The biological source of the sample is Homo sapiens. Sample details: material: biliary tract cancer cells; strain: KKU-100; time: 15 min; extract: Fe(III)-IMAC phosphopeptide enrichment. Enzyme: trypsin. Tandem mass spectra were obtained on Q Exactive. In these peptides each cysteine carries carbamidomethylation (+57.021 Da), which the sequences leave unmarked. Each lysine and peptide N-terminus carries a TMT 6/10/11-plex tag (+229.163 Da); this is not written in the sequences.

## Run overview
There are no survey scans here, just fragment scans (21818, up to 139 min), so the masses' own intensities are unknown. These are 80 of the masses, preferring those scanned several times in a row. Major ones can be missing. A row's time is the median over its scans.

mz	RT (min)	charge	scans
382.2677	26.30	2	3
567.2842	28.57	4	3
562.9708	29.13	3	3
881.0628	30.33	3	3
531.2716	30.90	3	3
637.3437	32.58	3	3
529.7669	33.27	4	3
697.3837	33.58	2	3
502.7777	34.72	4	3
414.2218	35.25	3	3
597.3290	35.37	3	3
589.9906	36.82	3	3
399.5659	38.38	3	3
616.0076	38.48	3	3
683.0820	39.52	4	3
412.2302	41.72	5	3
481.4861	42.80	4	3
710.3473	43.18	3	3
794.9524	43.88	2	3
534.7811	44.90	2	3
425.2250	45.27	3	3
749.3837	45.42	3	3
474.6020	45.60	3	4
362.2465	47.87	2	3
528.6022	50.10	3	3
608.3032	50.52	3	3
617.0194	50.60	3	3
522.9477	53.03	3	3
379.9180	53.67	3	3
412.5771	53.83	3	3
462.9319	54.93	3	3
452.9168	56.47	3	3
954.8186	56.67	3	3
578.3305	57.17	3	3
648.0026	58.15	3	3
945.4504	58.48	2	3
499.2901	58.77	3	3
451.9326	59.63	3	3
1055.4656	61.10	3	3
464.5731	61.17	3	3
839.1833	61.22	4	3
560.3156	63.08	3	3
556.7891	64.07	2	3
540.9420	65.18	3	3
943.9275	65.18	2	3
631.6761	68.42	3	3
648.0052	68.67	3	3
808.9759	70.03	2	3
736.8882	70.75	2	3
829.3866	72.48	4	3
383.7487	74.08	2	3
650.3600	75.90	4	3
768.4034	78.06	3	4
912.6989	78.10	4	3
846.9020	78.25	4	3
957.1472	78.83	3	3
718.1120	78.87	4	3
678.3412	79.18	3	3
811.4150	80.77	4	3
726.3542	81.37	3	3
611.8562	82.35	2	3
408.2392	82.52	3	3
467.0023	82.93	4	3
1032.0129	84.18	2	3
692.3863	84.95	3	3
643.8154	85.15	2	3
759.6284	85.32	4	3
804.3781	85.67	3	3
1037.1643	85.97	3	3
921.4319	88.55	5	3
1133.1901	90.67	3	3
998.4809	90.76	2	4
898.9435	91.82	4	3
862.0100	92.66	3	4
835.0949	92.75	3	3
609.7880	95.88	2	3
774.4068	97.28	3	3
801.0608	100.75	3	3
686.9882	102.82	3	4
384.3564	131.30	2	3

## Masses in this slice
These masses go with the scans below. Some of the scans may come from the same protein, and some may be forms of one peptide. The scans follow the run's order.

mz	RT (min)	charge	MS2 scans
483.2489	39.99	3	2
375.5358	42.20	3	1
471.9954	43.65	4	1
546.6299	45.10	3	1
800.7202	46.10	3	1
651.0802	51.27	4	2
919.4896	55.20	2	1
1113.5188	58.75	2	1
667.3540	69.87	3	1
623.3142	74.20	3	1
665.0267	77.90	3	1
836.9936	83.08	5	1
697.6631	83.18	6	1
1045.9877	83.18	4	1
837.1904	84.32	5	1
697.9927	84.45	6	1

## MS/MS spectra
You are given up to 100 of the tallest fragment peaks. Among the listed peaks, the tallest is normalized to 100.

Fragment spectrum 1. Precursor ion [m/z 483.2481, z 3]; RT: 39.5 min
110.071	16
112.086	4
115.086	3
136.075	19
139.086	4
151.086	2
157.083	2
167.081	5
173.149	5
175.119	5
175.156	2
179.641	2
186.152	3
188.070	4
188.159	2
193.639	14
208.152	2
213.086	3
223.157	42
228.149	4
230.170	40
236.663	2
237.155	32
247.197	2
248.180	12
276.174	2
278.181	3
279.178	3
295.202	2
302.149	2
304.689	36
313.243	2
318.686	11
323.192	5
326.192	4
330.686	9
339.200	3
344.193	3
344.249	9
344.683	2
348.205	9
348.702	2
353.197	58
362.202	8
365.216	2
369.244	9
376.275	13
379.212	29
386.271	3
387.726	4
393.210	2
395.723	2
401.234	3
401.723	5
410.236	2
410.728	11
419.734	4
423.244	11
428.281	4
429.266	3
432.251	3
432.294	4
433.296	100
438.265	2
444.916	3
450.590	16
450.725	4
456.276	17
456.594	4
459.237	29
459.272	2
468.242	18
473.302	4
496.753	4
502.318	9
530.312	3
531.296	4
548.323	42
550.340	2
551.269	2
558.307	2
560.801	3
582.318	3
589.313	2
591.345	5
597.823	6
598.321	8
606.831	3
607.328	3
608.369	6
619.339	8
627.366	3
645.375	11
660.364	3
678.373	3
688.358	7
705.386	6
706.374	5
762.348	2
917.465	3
Top candidate: RSYS[Phospho]PDGK
Reliability: very high, 99%
Assigned peaks:
mz,ion
433.296,y2
353.197,b4-H3PO4++
548.323,y3
230.170,tag ion
237.155,b2++
459.237,b6-H3PO4++
136.075,imm. Y
456.276,b2-NH3
450.590,precursor-H3PO4+++
193.639,b1++
376.275,y1
645.375,y4
318.686,b3++
619.339,b3-NH3
705.386,b4-H3PO4
608.369,a3
401.723,b5-H3PO4++
323.192,y4++
112.086,imm. R-NH3
531.296,y3-NH3
473.302,b2
228.149,b2-H2O++
530.312,y3-H2O
213.086,internal-PD
627.366,y4-H2O
386.271,b1
917.465,b6-H3PO4

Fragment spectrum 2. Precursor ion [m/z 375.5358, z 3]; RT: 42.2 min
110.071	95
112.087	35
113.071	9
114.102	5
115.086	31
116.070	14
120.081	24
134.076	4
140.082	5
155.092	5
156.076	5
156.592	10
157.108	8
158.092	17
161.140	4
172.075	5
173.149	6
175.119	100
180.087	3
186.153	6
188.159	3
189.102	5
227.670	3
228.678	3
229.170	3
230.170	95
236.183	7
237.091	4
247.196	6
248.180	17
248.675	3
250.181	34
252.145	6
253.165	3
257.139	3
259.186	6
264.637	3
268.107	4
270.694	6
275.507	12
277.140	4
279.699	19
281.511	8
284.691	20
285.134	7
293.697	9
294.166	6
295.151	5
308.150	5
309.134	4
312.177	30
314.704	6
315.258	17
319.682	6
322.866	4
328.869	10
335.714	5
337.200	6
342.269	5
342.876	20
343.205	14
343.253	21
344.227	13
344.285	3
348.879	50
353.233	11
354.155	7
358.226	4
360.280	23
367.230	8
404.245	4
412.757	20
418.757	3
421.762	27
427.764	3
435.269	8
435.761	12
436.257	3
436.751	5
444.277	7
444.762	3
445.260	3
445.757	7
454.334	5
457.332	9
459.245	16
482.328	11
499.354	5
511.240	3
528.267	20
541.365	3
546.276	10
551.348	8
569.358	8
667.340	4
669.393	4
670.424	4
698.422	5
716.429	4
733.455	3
Top candidate: unidentified

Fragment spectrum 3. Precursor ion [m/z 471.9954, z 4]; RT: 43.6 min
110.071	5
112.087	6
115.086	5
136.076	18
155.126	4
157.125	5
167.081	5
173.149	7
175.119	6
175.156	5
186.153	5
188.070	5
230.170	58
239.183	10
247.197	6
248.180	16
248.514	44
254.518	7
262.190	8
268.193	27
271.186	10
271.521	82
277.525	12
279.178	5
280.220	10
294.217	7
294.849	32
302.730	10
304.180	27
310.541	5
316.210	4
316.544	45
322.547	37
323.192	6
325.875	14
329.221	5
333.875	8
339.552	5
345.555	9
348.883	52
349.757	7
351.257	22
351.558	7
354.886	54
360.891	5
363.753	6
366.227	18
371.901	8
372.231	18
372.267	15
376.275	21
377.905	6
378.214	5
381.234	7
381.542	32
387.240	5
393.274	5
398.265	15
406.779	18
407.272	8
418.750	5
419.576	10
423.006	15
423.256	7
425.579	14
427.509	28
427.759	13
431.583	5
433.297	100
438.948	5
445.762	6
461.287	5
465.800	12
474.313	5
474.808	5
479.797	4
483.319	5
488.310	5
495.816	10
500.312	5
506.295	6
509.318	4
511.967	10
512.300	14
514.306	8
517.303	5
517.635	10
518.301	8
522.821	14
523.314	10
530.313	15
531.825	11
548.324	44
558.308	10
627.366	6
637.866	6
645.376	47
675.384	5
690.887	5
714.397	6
Compared with scan 1, the neutral mass is about 437.23 Da heavier. Recurring here: scan 1's y1, y2, y3, y4 and y4++.
Top candidate: KRS[Phospho]YS[Phospho]PDGK
Reliability: high, 95%
Assigned peaks:
mz,ion
433.297,y2
230.170,tag ion
645.376,y4
548.324,y3
248.514,b2+++
304.180,b3+++
376.275,y1
136.076,imm. Y
406.779,b3-H3PO4++
372.267,b2++
530.313,y3-H2O
294.217,b1++
627.366,y4-H2O
363.753,b2-NH3++
714.397,y5-H3PO4
323.192,y4++
112.087,imm. R-NH3
488.310,b4-H3PO4++

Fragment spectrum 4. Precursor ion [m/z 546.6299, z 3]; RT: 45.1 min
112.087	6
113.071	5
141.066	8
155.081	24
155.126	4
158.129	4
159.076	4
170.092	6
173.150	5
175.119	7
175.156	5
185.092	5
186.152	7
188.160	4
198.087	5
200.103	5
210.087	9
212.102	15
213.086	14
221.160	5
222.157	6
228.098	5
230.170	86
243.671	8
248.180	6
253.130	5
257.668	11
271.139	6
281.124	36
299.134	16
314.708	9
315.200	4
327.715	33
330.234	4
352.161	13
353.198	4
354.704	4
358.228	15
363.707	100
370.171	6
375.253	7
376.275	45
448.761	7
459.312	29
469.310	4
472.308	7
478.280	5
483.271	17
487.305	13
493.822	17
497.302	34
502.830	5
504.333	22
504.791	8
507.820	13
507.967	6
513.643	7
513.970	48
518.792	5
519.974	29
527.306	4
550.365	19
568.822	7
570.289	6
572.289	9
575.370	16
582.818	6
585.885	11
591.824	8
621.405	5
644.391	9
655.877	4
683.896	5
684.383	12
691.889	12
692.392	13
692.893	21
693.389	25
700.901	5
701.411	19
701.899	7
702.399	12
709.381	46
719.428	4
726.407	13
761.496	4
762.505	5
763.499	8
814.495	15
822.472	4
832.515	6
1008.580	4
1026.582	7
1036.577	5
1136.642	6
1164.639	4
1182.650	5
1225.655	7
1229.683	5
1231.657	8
Top candidate: QRPDLGS[Phospho]AQK
Reliability: very high, 99%
Assigned peaks:
mz,ion
363.707,b4++
230.170,tag ion
513.970,precursor-H3PO4+++
709.381,b4-NH3
376.275,y1
497.302,b2-NH3
504.333,y2
701.411,y5-H3PO4
483.271,b7-H3PO4++
575.370,y3
814.495,y6-H3PO4
358.228,b1
487.305,y2-NH3
726.407,b4
257.668,b2++
644.391,y4-H3PO4
448.761,b6++
1026.582,y8-H3PO4
582.818,b9-H3PO4++
112.087,imm. R-NH3
518.792,b8-H3PO4++
1036.577,b8-H3PO4
822.472,b5-NH3
330.234,a1
1164.639,b9-H3PO4
354.704,b4-H2O++

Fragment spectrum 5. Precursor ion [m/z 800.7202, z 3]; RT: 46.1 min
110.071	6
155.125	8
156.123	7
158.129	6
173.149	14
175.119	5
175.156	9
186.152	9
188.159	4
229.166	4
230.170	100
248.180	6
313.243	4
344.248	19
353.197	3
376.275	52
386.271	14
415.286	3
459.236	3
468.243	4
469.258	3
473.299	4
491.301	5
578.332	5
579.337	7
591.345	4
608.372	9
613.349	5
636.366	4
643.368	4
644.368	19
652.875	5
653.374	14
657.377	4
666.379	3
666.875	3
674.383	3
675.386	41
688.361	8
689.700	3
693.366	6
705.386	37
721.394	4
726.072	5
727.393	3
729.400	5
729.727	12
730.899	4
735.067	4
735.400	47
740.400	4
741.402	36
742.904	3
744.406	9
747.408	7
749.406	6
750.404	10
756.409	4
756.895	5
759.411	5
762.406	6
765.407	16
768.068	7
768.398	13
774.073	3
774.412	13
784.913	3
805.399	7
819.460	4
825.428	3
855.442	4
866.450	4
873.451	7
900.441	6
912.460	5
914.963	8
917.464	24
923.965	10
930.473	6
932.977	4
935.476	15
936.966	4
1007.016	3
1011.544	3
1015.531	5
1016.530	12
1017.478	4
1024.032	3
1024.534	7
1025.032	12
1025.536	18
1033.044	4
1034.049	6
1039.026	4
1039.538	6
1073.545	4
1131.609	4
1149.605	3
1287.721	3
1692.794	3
Compared with scan 1, the neutral mass is about 952.42 Da heavier. Shared peaks include that scan's b1, b2 and y1.
Top candidate: RSYS[Phospho]PDGKES[Phospho]PSDK
Reliability: very high, 99%
Assigned peaks:
mz,ion
230.170,tag ion
376.275,y1
675.386,y4
705.386,b4-H3PO4
917.464,b6-H3PO4
644.368,y8-H3PO4++
386.271,b1
750.404,y10-H3PO4++
608.372,a3
744.406,y5-H3PO4
873.451,y6-H3PO4
491.301,y2
578.332,y3
730.899,b9-H3PO4++
756.409,internal-PDGKE
636.366,b3
657.377,y4-H2O
473.299,b2
1287.721,y8-H3PO4
353.197,b4-H3PO4++
666.875,b8-H3PO4++ isotope
459.236,b6-H3PO4++
666.379,b8-H3PO4++

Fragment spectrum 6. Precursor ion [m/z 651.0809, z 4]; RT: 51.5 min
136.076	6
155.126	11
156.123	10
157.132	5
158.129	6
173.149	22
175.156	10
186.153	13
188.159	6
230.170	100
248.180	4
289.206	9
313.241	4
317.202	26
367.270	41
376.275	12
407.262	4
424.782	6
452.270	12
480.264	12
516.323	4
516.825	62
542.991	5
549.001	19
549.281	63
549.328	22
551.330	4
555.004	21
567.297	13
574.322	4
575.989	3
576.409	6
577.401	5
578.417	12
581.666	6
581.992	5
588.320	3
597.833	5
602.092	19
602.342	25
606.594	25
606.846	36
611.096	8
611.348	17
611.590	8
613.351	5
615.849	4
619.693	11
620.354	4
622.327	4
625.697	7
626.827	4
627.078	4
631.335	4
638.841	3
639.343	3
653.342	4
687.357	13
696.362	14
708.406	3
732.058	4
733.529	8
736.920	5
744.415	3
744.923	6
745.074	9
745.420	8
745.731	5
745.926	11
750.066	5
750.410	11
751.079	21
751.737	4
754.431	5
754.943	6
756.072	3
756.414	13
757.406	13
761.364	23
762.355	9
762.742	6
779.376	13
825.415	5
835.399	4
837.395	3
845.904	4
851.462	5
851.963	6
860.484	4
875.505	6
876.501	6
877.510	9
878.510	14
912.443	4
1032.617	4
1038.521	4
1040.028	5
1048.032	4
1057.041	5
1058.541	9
Top candidate: SYS[Phospho]PDGKES[Phospho]PSDKK
Reliability: high, 85%
Competing matches: SYSPDGKES[Phospho]PS[Phospho]DKK [very low, 10%]
The site of the modification is ambiguous.
Assigned peaks for the first candidate:
mz,ion
230.170,tag ion
549.281,b3-H3PO4
516.825,y5++
367.270,y2++
317.202,b1
761.364,b5-H3PO4
480.264,b2
376.275,y1
452.270,a2
289.206,a1
733.529,y2
136.076,imm. Y
424.782,y3++
588.320,b7-H3PO4++

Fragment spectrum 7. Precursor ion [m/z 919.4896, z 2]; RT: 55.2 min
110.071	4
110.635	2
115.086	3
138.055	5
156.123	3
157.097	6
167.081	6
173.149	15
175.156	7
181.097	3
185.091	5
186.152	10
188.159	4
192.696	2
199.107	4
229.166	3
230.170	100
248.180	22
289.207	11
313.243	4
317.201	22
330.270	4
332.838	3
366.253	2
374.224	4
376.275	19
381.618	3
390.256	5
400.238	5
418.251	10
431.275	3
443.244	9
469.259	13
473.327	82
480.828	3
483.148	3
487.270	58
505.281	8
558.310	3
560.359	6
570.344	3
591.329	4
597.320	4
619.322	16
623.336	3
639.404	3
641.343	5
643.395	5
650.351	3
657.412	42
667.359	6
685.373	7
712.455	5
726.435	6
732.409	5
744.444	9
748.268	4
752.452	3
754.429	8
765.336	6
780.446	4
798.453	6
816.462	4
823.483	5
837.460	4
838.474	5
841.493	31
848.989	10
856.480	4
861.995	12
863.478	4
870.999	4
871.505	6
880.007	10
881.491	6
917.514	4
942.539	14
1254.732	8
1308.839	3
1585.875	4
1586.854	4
Top candidate: STS[Phospho]PTLTPSPSPK
Reliability: low, 45%
Competing matches: STSPT[Phospho]LTPSPSPK [low, 40%]; STSPTLT[Phospho]PSPSPK [very low, 10%]
The site of the modification is ambiguous.
Assigned peaks for the first candidate:
mz,ion
230.170,tag ion
473.327,y2
487.270,b3-H3PO4
657.412,y4
841.493,y6
317.201,b1
376.275,y1
942.539,y7
289.207,a1
418.251,b2
744.444,y5
685.373,b5-H3PO4
167.081,internal-PS-H2O
765.336,b5-H2O
560.359,y3
798.453,b6-H3PO4
726.435,y5-H2O
157.097,internal-PS-CO
185.091,internal-PS
390.256,a2
400.238,b2-H2O
823.483,y6-H2O
199.107,internal-PT
597.320,internal-PTLTPS
639.404,y4-H2O
181.097,internal-PT-H2O

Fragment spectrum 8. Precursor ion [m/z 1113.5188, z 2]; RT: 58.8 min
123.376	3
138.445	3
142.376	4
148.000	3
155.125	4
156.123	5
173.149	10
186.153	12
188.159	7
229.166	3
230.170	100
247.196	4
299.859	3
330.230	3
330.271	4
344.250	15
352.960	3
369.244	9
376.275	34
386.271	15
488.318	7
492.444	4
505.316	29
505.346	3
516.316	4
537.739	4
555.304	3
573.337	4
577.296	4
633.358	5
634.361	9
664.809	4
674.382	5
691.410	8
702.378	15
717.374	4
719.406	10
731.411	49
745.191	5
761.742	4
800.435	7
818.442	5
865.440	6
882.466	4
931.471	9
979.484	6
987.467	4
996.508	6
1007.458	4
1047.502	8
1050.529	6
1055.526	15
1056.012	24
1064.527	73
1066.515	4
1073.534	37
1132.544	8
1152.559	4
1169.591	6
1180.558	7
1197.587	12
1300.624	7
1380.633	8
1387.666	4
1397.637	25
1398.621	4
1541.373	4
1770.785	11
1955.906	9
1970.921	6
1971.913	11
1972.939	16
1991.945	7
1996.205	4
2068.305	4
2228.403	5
Top candidate: RFGEYNSNMS[Phospho]PEEK
Reliability: very high, 99%
Assigned peaks:
mz,ion
230.170,tag ion
1064.527,precursor-H3PO4++
731.411,y4
376.275,y1
505.316,y2
1397.637,b10-H3PO4
702.378,b4-NH3
386.271,b1
1197.587,b8
719.406,b4
634.361,y3
931.471,y6-H3PO4
691.410,a4
1132.544,y8-H3PO4
800.435,y5-H3PO4
1180.558,b8-NH3
979.484,b6-NH3
865.440,b5-NH3
996.508,b6
1169.591,a8
1066.515,b7-NH3
882.466,b5
664.809,b9++
573.337,b3-NH3
516.316,b2-NH3
505.346,a2

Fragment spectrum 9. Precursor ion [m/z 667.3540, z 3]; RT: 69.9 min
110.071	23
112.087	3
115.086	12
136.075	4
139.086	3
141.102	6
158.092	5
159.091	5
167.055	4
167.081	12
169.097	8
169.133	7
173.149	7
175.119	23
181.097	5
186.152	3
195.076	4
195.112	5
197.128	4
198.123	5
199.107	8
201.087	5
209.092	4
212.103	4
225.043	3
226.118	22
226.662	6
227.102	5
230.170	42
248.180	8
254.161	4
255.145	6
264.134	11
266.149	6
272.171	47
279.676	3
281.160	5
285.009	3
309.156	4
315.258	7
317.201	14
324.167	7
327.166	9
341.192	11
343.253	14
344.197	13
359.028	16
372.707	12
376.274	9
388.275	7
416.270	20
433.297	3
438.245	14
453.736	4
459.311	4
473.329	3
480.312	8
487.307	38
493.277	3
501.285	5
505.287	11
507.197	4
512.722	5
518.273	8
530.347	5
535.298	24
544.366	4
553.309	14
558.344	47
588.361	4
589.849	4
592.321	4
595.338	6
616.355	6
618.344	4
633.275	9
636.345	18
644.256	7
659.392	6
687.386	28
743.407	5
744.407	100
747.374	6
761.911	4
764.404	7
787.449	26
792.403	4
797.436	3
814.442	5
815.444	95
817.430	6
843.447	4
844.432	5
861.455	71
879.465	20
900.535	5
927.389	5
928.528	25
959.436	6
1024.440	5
Top candidate: SVAAEGALLPQTPPS[Phospho]PR
Reliability: very high, 99%
Assigned peaks:
mz,ion
744.407,b6
815.444,b7
861.455,y8-H3PO4
272.171,y2
558.344,b4
230.170,tag ion
487.307,b3
687.386,b5
787.449,a7
928.528,b8
535.298,y5-H3PO4
175.119,y1
226.118,internal-PQ
416.270,b2
636.345,y6-H3PO4
317.201,b1
438.245,y4-H3PO4
341.192,y3-H3PO4
633.275,y5
327.166,internal-PQT
199.107,internal-TP
388.275,a2
764.404,y7-H3PO4
959.436,y8
659.392,a5
255.145,y2-NH3
198.123,internal-PQ-CO
158.092,y1-NH3
530.347,a4
181.097,internal-TP-H2O
201.087,internal-AE
900.535,a8
195.112,internal-PP
309.156,internal-PQT-H2O
254.161,y2-H2O
459.311,a3
797.436,b7-H2O
112.087,imm. R-NH3

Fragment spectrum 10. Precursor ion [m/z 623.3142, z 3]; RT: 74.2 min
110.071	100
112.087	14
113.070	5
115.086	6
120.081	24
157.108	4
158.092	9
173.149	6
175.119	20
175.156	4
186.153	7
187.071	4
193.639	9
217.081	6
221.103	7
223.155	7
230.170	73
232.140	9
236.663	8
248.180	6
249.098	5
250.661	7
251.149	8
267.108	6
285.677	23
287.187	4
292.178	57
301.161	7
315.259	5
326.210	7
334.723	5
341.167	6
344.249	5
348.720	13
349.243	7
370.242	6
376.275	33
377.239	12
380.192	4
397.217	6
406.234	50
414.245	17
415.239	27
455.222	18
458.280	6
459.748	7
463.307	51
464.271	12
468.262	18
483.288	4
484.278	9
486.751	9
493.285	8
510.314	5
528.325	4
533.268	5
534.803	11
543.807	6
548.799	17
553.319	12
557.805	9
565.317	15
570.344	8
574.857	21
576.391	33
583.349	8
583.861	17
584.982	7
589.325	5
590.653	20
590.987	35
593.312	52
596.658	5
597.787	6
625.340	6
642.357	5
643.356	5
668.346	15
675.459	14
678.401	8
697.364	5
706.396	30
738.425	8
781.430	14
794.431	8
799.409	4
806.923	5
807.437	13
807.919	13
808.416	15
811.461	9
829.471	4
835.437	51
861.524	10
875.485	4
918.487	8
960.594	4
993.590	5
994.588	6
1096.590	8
Top candidate: FSELEHLDRLS[Phospho]GR
Reliability: very high, 99%
Assigned peaks:
mz,ion
110.071,imm. H
230.170,tag ion
593.312,b3
835.437,b5
590.987,precursor-H3PO4+++ isotope
706.396,b4
120.081,imm. F
285.677,y5-H3PO4++
590.653,precursor-H3PO4+++
175.119,y1
468.262,y8-H3PO4++
414.245,y4-H3PO4
565.317,a3
112.087,imm. R-NH3
464.271,b2
377.239,b1
232.140,y2
158.092,y1-NH3
486.751,b6++
570.344,y5-H3PO4
678.401,a4
301.161,y3-H3PO4
349.243,a1
589.325,y10-H3PO4++
697.364,y12-H3PO4++
380.192,internal-LEH
157.108,y1-H2O

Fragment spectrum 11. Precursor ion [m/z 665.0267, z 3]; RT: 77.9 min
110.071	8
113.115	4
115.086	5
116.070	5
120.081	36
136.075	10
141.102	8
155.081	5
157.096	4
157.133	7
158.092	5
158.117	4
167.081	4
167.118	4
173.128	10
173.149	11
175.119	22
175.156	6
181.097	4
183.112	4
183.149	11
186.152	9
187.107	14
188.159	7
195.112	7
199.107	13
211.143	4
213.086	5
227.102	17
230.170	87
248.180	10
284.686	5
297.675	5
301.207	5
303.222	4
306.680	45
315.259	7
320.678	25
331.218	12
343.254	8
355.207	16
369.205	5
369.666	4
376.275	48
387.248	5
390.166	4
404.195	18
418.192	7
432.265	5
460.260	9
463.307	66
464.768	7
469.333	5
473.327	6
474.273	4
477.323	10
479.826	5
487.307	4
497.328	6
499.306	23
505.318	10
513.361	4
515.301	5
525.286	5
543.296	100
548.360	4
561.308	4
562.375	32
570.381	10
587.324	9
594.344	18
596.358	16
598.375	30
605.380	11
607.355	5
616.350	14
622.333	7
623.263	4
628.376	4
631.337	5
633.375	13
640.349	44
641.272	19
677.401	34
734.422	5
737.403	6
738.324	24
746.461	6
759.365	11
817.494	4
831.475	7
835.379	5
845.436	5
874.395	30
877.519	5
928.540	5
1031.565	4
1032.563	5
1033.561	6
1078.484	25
Top candidate: IEDGNDFGVAIQEK
Reliability: high, 90%
Assigned peaks:
mz,ion
230.170,tag ion
376.275,y1
120.081,imm. F
616.350,y3-NH3
633.375,y3
505.318,y2
587.324,b3
343.254,b1
315.259,a1
746.461,y4
487.307,y2-H2O
817.494,y5

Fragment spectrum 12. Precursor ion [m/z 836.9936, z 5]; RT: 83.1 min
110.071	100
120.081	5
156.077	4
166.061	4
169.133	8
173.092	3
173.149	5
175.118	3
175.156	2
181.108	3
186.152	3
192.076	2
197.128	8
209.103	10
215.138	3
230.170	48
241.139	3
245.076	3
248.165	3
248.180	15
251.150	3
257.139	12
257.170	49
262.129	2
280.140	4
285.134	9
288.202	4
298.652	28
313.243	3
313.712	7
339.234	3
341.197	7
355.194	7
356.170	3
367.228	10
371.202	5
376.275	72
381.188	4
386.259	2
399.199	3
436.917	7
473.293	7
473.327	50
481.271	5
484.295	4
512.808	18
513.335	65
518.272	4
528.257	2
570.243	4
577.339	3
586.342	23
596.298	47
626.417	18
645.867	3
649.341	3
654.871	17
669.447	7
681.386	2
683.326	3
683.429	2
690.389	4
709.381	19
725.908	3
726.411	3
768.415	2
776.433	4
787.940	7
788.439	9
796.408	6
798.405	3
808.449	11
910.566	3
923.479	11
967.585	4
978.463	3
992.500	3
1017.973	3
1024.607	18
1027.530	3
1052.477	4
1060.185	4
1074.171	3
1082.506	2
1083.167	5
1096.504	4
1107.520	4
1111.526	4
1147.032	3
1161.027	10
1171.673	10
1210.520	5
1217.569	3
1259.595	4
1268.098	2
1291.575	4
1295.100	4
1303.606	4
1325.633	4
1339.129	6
Top candidate: HNDIVDS[Phospho]DS[Phospho]DAEDRGTLSAELTAAHFGGGGGLLHK
Reliability: very low, 25%
Competing matches: HNDIVDS[Phospho]DSDAEDRGTLS[Phospho]AELTAAHFGGGGGLLHK [very low, 20%]; HNDIVDSDS[Phospho]DAEDRGTLS[Phospho]AELTAAHFGGGGGLLHK [very low, 15%]; HNDIVDS[Phospho]DSDAEDRGT[Phospho]LSAELTAAHFGGGGGLLHK [very low, 15%]
The site of the modification is ambiguous.
Assigned peaks for the first candidate:
mz,ion
110.071,imm. H
376.275,y1
513.335,y2
257.170,y2++
230.170,tag ion
596.298,b3
298.652,b3++
586.342,y10++
709.381,b4
512.808,y9++
626.417,y3
1024.607,y9
654.871,y11++
257.139,internal-HF-CO
808.449,b5
923.479,b6
1171.673,y10
367.228,b1
209.103,internal-AH
285.134,internal-HF
197.128,internal-TL-H2O
313.712,y3++
355.194,b4++
436.917,y11+++
120.081,imm. F
481.271,b2
381.188,internal-TAAH
967.585,y8
484.295,y8++
280.140,internal-AAH
776.433,y14++
690.389,y12++
1107.520,b8-H3PO4
181.108,internal-AH-CO
173.092,internal-TA
726.411,y13++ isotope
725.908,y13++
245.076,internal-ED
356.170,internal-AHF
215.138,internal-TL
910.566,y7
251.150,internal-LH
241.139,b2++
339.234,a1
992.500,b7-H3PO4
681.386,a4

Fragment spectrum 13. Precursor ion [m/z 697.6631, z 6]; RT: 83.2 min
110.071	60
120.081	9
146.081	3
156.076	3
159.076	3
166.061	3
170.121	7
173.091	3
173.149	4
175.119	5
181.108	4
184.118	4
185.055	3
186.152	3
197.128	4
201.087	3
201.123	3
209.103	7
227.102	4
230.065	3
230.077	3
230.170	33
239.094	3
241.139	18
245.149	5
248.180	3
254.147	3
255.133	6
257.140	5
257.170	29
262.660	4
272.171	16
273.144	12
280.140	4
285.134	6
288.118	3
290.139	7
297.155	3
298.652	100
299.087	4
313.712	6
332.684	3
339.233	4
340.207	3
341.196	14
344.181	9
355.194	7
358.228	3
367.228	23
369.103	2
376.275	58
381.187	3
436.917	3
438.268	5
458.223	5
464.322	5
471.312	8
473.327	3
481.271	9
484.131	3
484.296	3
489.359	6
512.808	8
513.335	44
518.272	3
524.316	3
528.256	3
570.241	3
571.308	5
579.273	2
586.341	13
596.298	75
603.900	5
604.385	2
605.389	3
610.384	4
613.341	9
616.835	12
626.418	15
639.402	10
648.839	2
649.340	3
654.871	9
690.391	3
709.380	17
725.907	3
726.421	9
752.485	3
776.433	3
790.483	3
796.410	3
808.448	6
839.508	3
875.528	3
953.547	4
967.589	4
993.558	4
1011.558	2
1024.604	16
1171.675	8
Top candidate: HNDIVDS[Phospho]DS[Phospho]DAEDRGTLSAELTAAHFGGGGGLLHK
Reliability: very low, 25%
Competing matches: HNDIVDS[Phospho]DSDAEDRGTLS[Phospho]AELTAAHFGGGGGLLHK [very low, 20%]; HNDIVDS[Phospho]DSDAEDRGT[Phospho]LSAELTAAHFGGGGGLLHK [very low, 15%]; HNDIVDSDS[Phospho]DAEDRGTLS[Phospho]AELTAAHFGGGGGLLHK [very low, 10%]
The site of the modification is ambiguous.
Assigned peaks for the first candidate:
mz,ion
298.652,b3++
596.298,b3
110.071,imm. H
376.275,y1
513.335,y2
230.170,tag ion
257.170,y2++
367.228,b1
241.139,b2++
709.380,b4
1024.604,y9
626.418,y3
586.341,y10++
654.871,y11++
344.181,internal-ELT
120.081,imm. F
481.271,b2
512.808,y9++
1171.675,y10
290.139,b3-NH3++
209.103,internal-AH
355.194,b4++
285.134,internal-HF
808.448,b5
313.712,y3++
257.140,internal-HF-CO
339.233,a1
280.140,internal-AAH
181.108,internal-AH-CO
184.118,b1++
967.589,y8
230.077,internal-ND
436.917,y11+++
484.296,y8++
159.076,internal-GT
690.391,y12++
173.091,internal-TA
201.087,internal-AE
201.123,internal-LS
725.907,y13++
288.118,internal-SAE
381.187,internal-TAAH
776.433,y14++
579.273,b3-NH3

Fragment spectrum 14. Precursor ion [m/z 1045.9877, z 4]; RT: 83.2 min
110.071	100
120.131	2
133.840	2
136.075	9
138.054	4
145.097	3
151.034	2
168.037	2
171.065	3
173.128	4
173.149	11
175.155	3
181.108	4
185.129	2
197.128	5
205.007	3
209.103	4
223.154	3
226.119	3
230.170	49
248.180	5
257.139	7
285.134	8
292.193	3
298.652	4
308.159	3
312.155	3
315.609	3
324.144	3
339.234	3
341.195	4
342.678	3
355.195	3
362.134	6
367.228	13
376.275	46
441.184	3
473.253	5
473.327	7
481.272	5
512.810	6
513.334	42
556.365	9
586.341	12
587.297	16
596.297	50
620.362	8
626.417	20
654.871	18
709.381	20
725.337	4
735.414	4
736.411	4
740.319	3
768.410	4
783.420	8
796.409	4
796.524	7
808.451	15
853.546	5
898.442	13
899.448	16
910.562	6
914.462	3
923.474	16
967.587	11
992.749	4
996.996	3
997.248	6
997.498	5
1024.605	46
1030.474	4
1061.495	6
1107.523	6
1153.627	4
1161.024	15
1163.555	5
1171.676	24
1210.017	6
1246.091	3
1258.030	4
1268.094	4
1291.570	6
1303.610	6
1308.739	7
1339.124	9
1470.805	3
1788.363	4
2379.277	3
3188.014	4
Top candidate: HNDIVDS[Phospho]DS[Phospho]DAEDRGTLSAELTAAHFGGGGGLLHK
Reliability: very low, 30%
Competing matches: HNDIVDS[Phospho]DSDAEDRGTLS[Phospho]AELTAAHFGGGGGLLHK [very low, 20%]; HNDIVDS[Phospho]DSDAEDRGT[Phospho]LSAELTAAHFGGGGGLLHK [very low, 15%]; HNDIVDSDS[Phospho]DAEDRGTLS[Phospho]AELTAAHFGGGGGLLHK [very low, 15%]
The site of the modification is ambiguous.
Assigned peaks for the first candidate:
mz,ion
110.071,imm. H
596.297,b3
230.170,tag ion
376.275,y1
1024.605,y9
513.334,y2
1171.676,y10
626.417,y3
709.381,b4
654.871,y11++
923.474,b6
808.451,b5
367.228,b1
586.341,y10++
967.587,y8
285.134,internal-HF
796.524,y5
1308.739,y11
257.139,internal-HF-CO
512.810,y9++
1107.523,b8-H3PO4
910.562,y7
1210.017,b20-H3PO4++
853.546,y6
481.272,b2
181.108,internal-AH-CO
209.103,internal-AH
298.652,b3++
339.234,a1
355.195,b4++

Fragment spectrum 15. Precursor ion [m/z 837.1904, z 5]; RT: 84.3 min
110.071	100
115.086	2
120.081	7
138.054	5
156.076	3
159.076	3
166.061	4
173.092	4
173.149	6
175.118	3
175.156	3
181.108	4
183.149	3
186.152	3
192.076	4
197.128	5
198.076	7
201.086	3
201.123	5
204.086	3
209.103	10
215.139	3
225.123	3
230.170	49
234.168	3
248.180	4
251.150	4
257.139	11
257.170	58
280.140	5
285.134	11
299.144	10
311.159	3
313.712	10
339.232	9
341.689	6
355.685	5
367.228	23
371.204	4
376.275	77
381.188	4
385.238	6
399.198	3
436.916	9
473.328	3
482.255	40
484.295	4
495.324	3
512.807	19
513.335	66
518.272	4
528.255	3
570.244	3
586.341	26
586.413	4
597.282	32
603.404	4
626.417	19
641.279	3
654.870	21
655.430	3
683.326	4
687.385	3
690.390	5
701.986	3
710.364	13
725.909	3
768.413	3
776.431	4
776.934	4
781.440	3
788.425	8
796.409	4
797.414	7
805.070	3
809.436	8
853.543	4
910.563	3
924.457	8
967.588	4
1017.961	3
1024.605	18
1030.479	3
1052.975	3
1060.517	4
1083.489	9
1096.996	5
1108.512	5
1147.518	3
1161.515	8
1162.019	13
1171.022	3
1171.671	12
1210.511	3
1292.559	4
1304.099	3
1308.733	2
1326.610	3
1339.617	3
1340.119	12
Top candidate: HN[Deamidated]DIVDS[Phospho]DSDAEDRGT[Phospho]LSAELTAAHFGGGGGLLHK
Reliability: high, 90%
Assigned peaks:
mz,ion
110.071,imm. H
376.275,y1
513.335,y2
257.170,y2++
230.170,tag ion
482.255,b2
597.282,b3
586.341,y10++
367.228,b1
654.870,y11++
512.807,y9++
626.417,y3
1024.605,y9
710.364,b4
1171.671,y10
285.134,internal-HF
257.139,internal-HF-CO
299.144,b3++
209.103,internal-AH
313.712,y3++
436.916,y11+++
339.232,a1
924.457,b6
809.436,b5
120.081,imm. F
355.685,b4++
690.390,y12++
1108.512,b8-H3PO4
197.128,internal-LT-H2O
201.123,internal-LS
280.140,internal-AAH
776.934,y14++ isotope
181.108,internal-AH-CO
967.588,y8
484.295,y8++
381.188,internal-TAAH
853.543,y6
251.150,internal-LH
776.431,y14++
173.092,internal-TA
1210.511,b20-H3PO4++
725.909,y13++
495.324,y2-H2O
159.076,internal-SA
781.440,a5
215.139,internal-LT
910.563,y7
201.086,internal-AE
1308.733,y11

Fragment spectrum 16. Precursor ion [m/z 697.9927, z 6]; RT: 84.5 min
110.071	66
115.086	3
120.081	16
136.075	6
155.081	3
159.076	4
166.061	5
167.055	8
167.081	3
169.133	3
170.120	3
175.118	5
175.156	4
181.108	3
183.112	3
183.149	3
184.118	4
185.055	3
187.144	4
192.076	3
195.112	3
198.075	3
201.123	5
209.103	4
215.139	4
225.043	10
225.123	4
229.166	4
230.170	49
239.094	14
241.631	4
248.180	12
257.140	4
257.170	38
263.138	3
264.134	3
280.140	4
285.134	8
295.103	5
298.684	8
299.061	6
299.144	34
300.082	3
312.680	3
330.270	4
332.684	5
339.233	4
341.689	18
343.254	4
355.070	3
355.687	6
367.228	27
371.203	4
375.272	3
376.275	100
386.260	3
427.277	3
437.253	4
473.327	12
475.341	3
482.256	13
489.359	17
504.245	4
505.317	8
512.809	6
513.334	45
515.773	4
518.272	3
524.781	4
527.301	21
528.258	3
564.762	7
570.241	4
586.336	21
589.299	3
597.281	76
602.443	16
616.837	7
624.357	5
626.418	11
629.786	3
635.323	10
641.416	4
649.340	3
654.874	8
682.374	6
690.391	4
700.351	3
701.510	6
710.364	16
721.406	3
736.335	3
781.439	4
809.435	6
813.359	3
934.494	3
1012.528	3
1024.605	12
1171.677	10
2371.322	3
Top candidate: HN[Deamidated]DIVDS[Phospho]DS[Phospho]DAEDRGTLSAELTAAHFGGGGGLLHK via the M+1 peak
Reliability: high, 90%
Assigned peaks:
mz,ion
376.275,y1
597.281,b3
110.071,imm. H
230.170,tag ion
513.334,y2
257.170,y2++
299.144,b3++
367.228,b1
710.364,b4
120.081,imm. F
482.256,b2
1024.605,y9
626.418,y3
1171.677,y10
654.874,y11++
285.134,internal-HF
355.687,b4++
512.809,y9++
682.374,a4
809.435,b5
201.123,internal-LS
339.233,a1
184.118,b1++
209.103,internal-AH
241.631,b2++
690.391,y12++
257.140,internal-HF-CO
187.144,internal-TL-CO
159.076,internal-GT
781.439,a5
215.139,internal-TL
280.140,internal-AAH
183.112,internal-LS-H2O
427.277,y6++
181.108,internal-AH-CO

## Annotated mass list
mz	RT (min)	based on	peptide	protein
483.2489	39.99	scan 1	RSYS[Phospho]PDGK	MATR3
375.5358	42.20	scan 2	unknown	-
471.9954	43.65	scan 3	KRS[Phospho]YS[Phospho]PDGK	MATR3
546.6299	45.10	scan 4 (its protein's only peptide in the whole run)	QRPDLGS[Phospho]AQK	MCM4 (rests on one peptide)
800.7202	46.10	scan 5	RSYS[Phospho]PDGKES[Phospho]PSDK	MATR3
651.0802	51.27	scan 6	SYS[Phospho]PDGKES[Phospho]PSDKK (site uncertain)	MATR3
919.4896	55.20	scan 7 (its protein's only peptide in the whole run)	STS[Phospho]PTLTPSPSPK (site uncertain)	ANKS6 (rests on one peptide)
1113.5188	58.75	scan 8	RFGEYNSNMS[Phospho]PEEK	NOP14
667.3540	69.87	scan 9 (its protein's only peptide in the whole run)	SVAAEGALLPQTPPS[Phospho]PR	RALGPS2 (rests on one peptide)
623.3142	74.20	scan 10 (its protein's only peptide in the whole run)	FSELEHLDRLS[Phospho]GR	TGFBR2 (rests on one peptide)
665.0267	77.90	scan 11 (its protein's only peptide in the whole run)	IEDGNDFGVAIQEK	PSME2 (rests on one peptide)
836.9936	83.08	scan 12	HNDIVDS[Phospho]DS[Phospho]DAEDRGTLSAELTAAHFGGGGGLLHK (only a guess)	NOP14, if the peptide is right
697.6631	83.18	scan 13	HNDIVDS[Phospho]DS[Phospho]DAEDRGTLSAELTAAHFGGGGGLLHK (only a guess)	NOP14, if the peptide is right
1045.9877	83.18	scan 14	HNDIVDS[Phospho]DS[Phospho]DAEDRGTLSAELTAAHFGGGGGLLHK (only a guess)	NOP14, if the peptide is right
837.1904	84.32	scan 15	HN[Deamidated]DIVDS[Phospho]DSDAEDRGT[Phospho]LSAELTAAHFGGGGGLLHK	NOP14
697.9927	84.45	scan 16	HN[Deamidated]DIVDS[Phospho]DS[Phospho]DAEDRGTLSAELTAAHFGGGGGLLHK via the M+1 peak	NOP14

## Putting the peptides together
- Scans 1, 3, 5 and 6: 4 peptides of Matrin-3 (MATR3, P43243). These scans cover residues 594-609 of its 847 residues.
- Scans 8, 15 and 16: 2 peptides of Nucleolar protein 14 (NOP14, P78316). These scans cover residues 87-100 and 140-174 of its 857 residues. Scans 12, 13 and 14 may belong here too.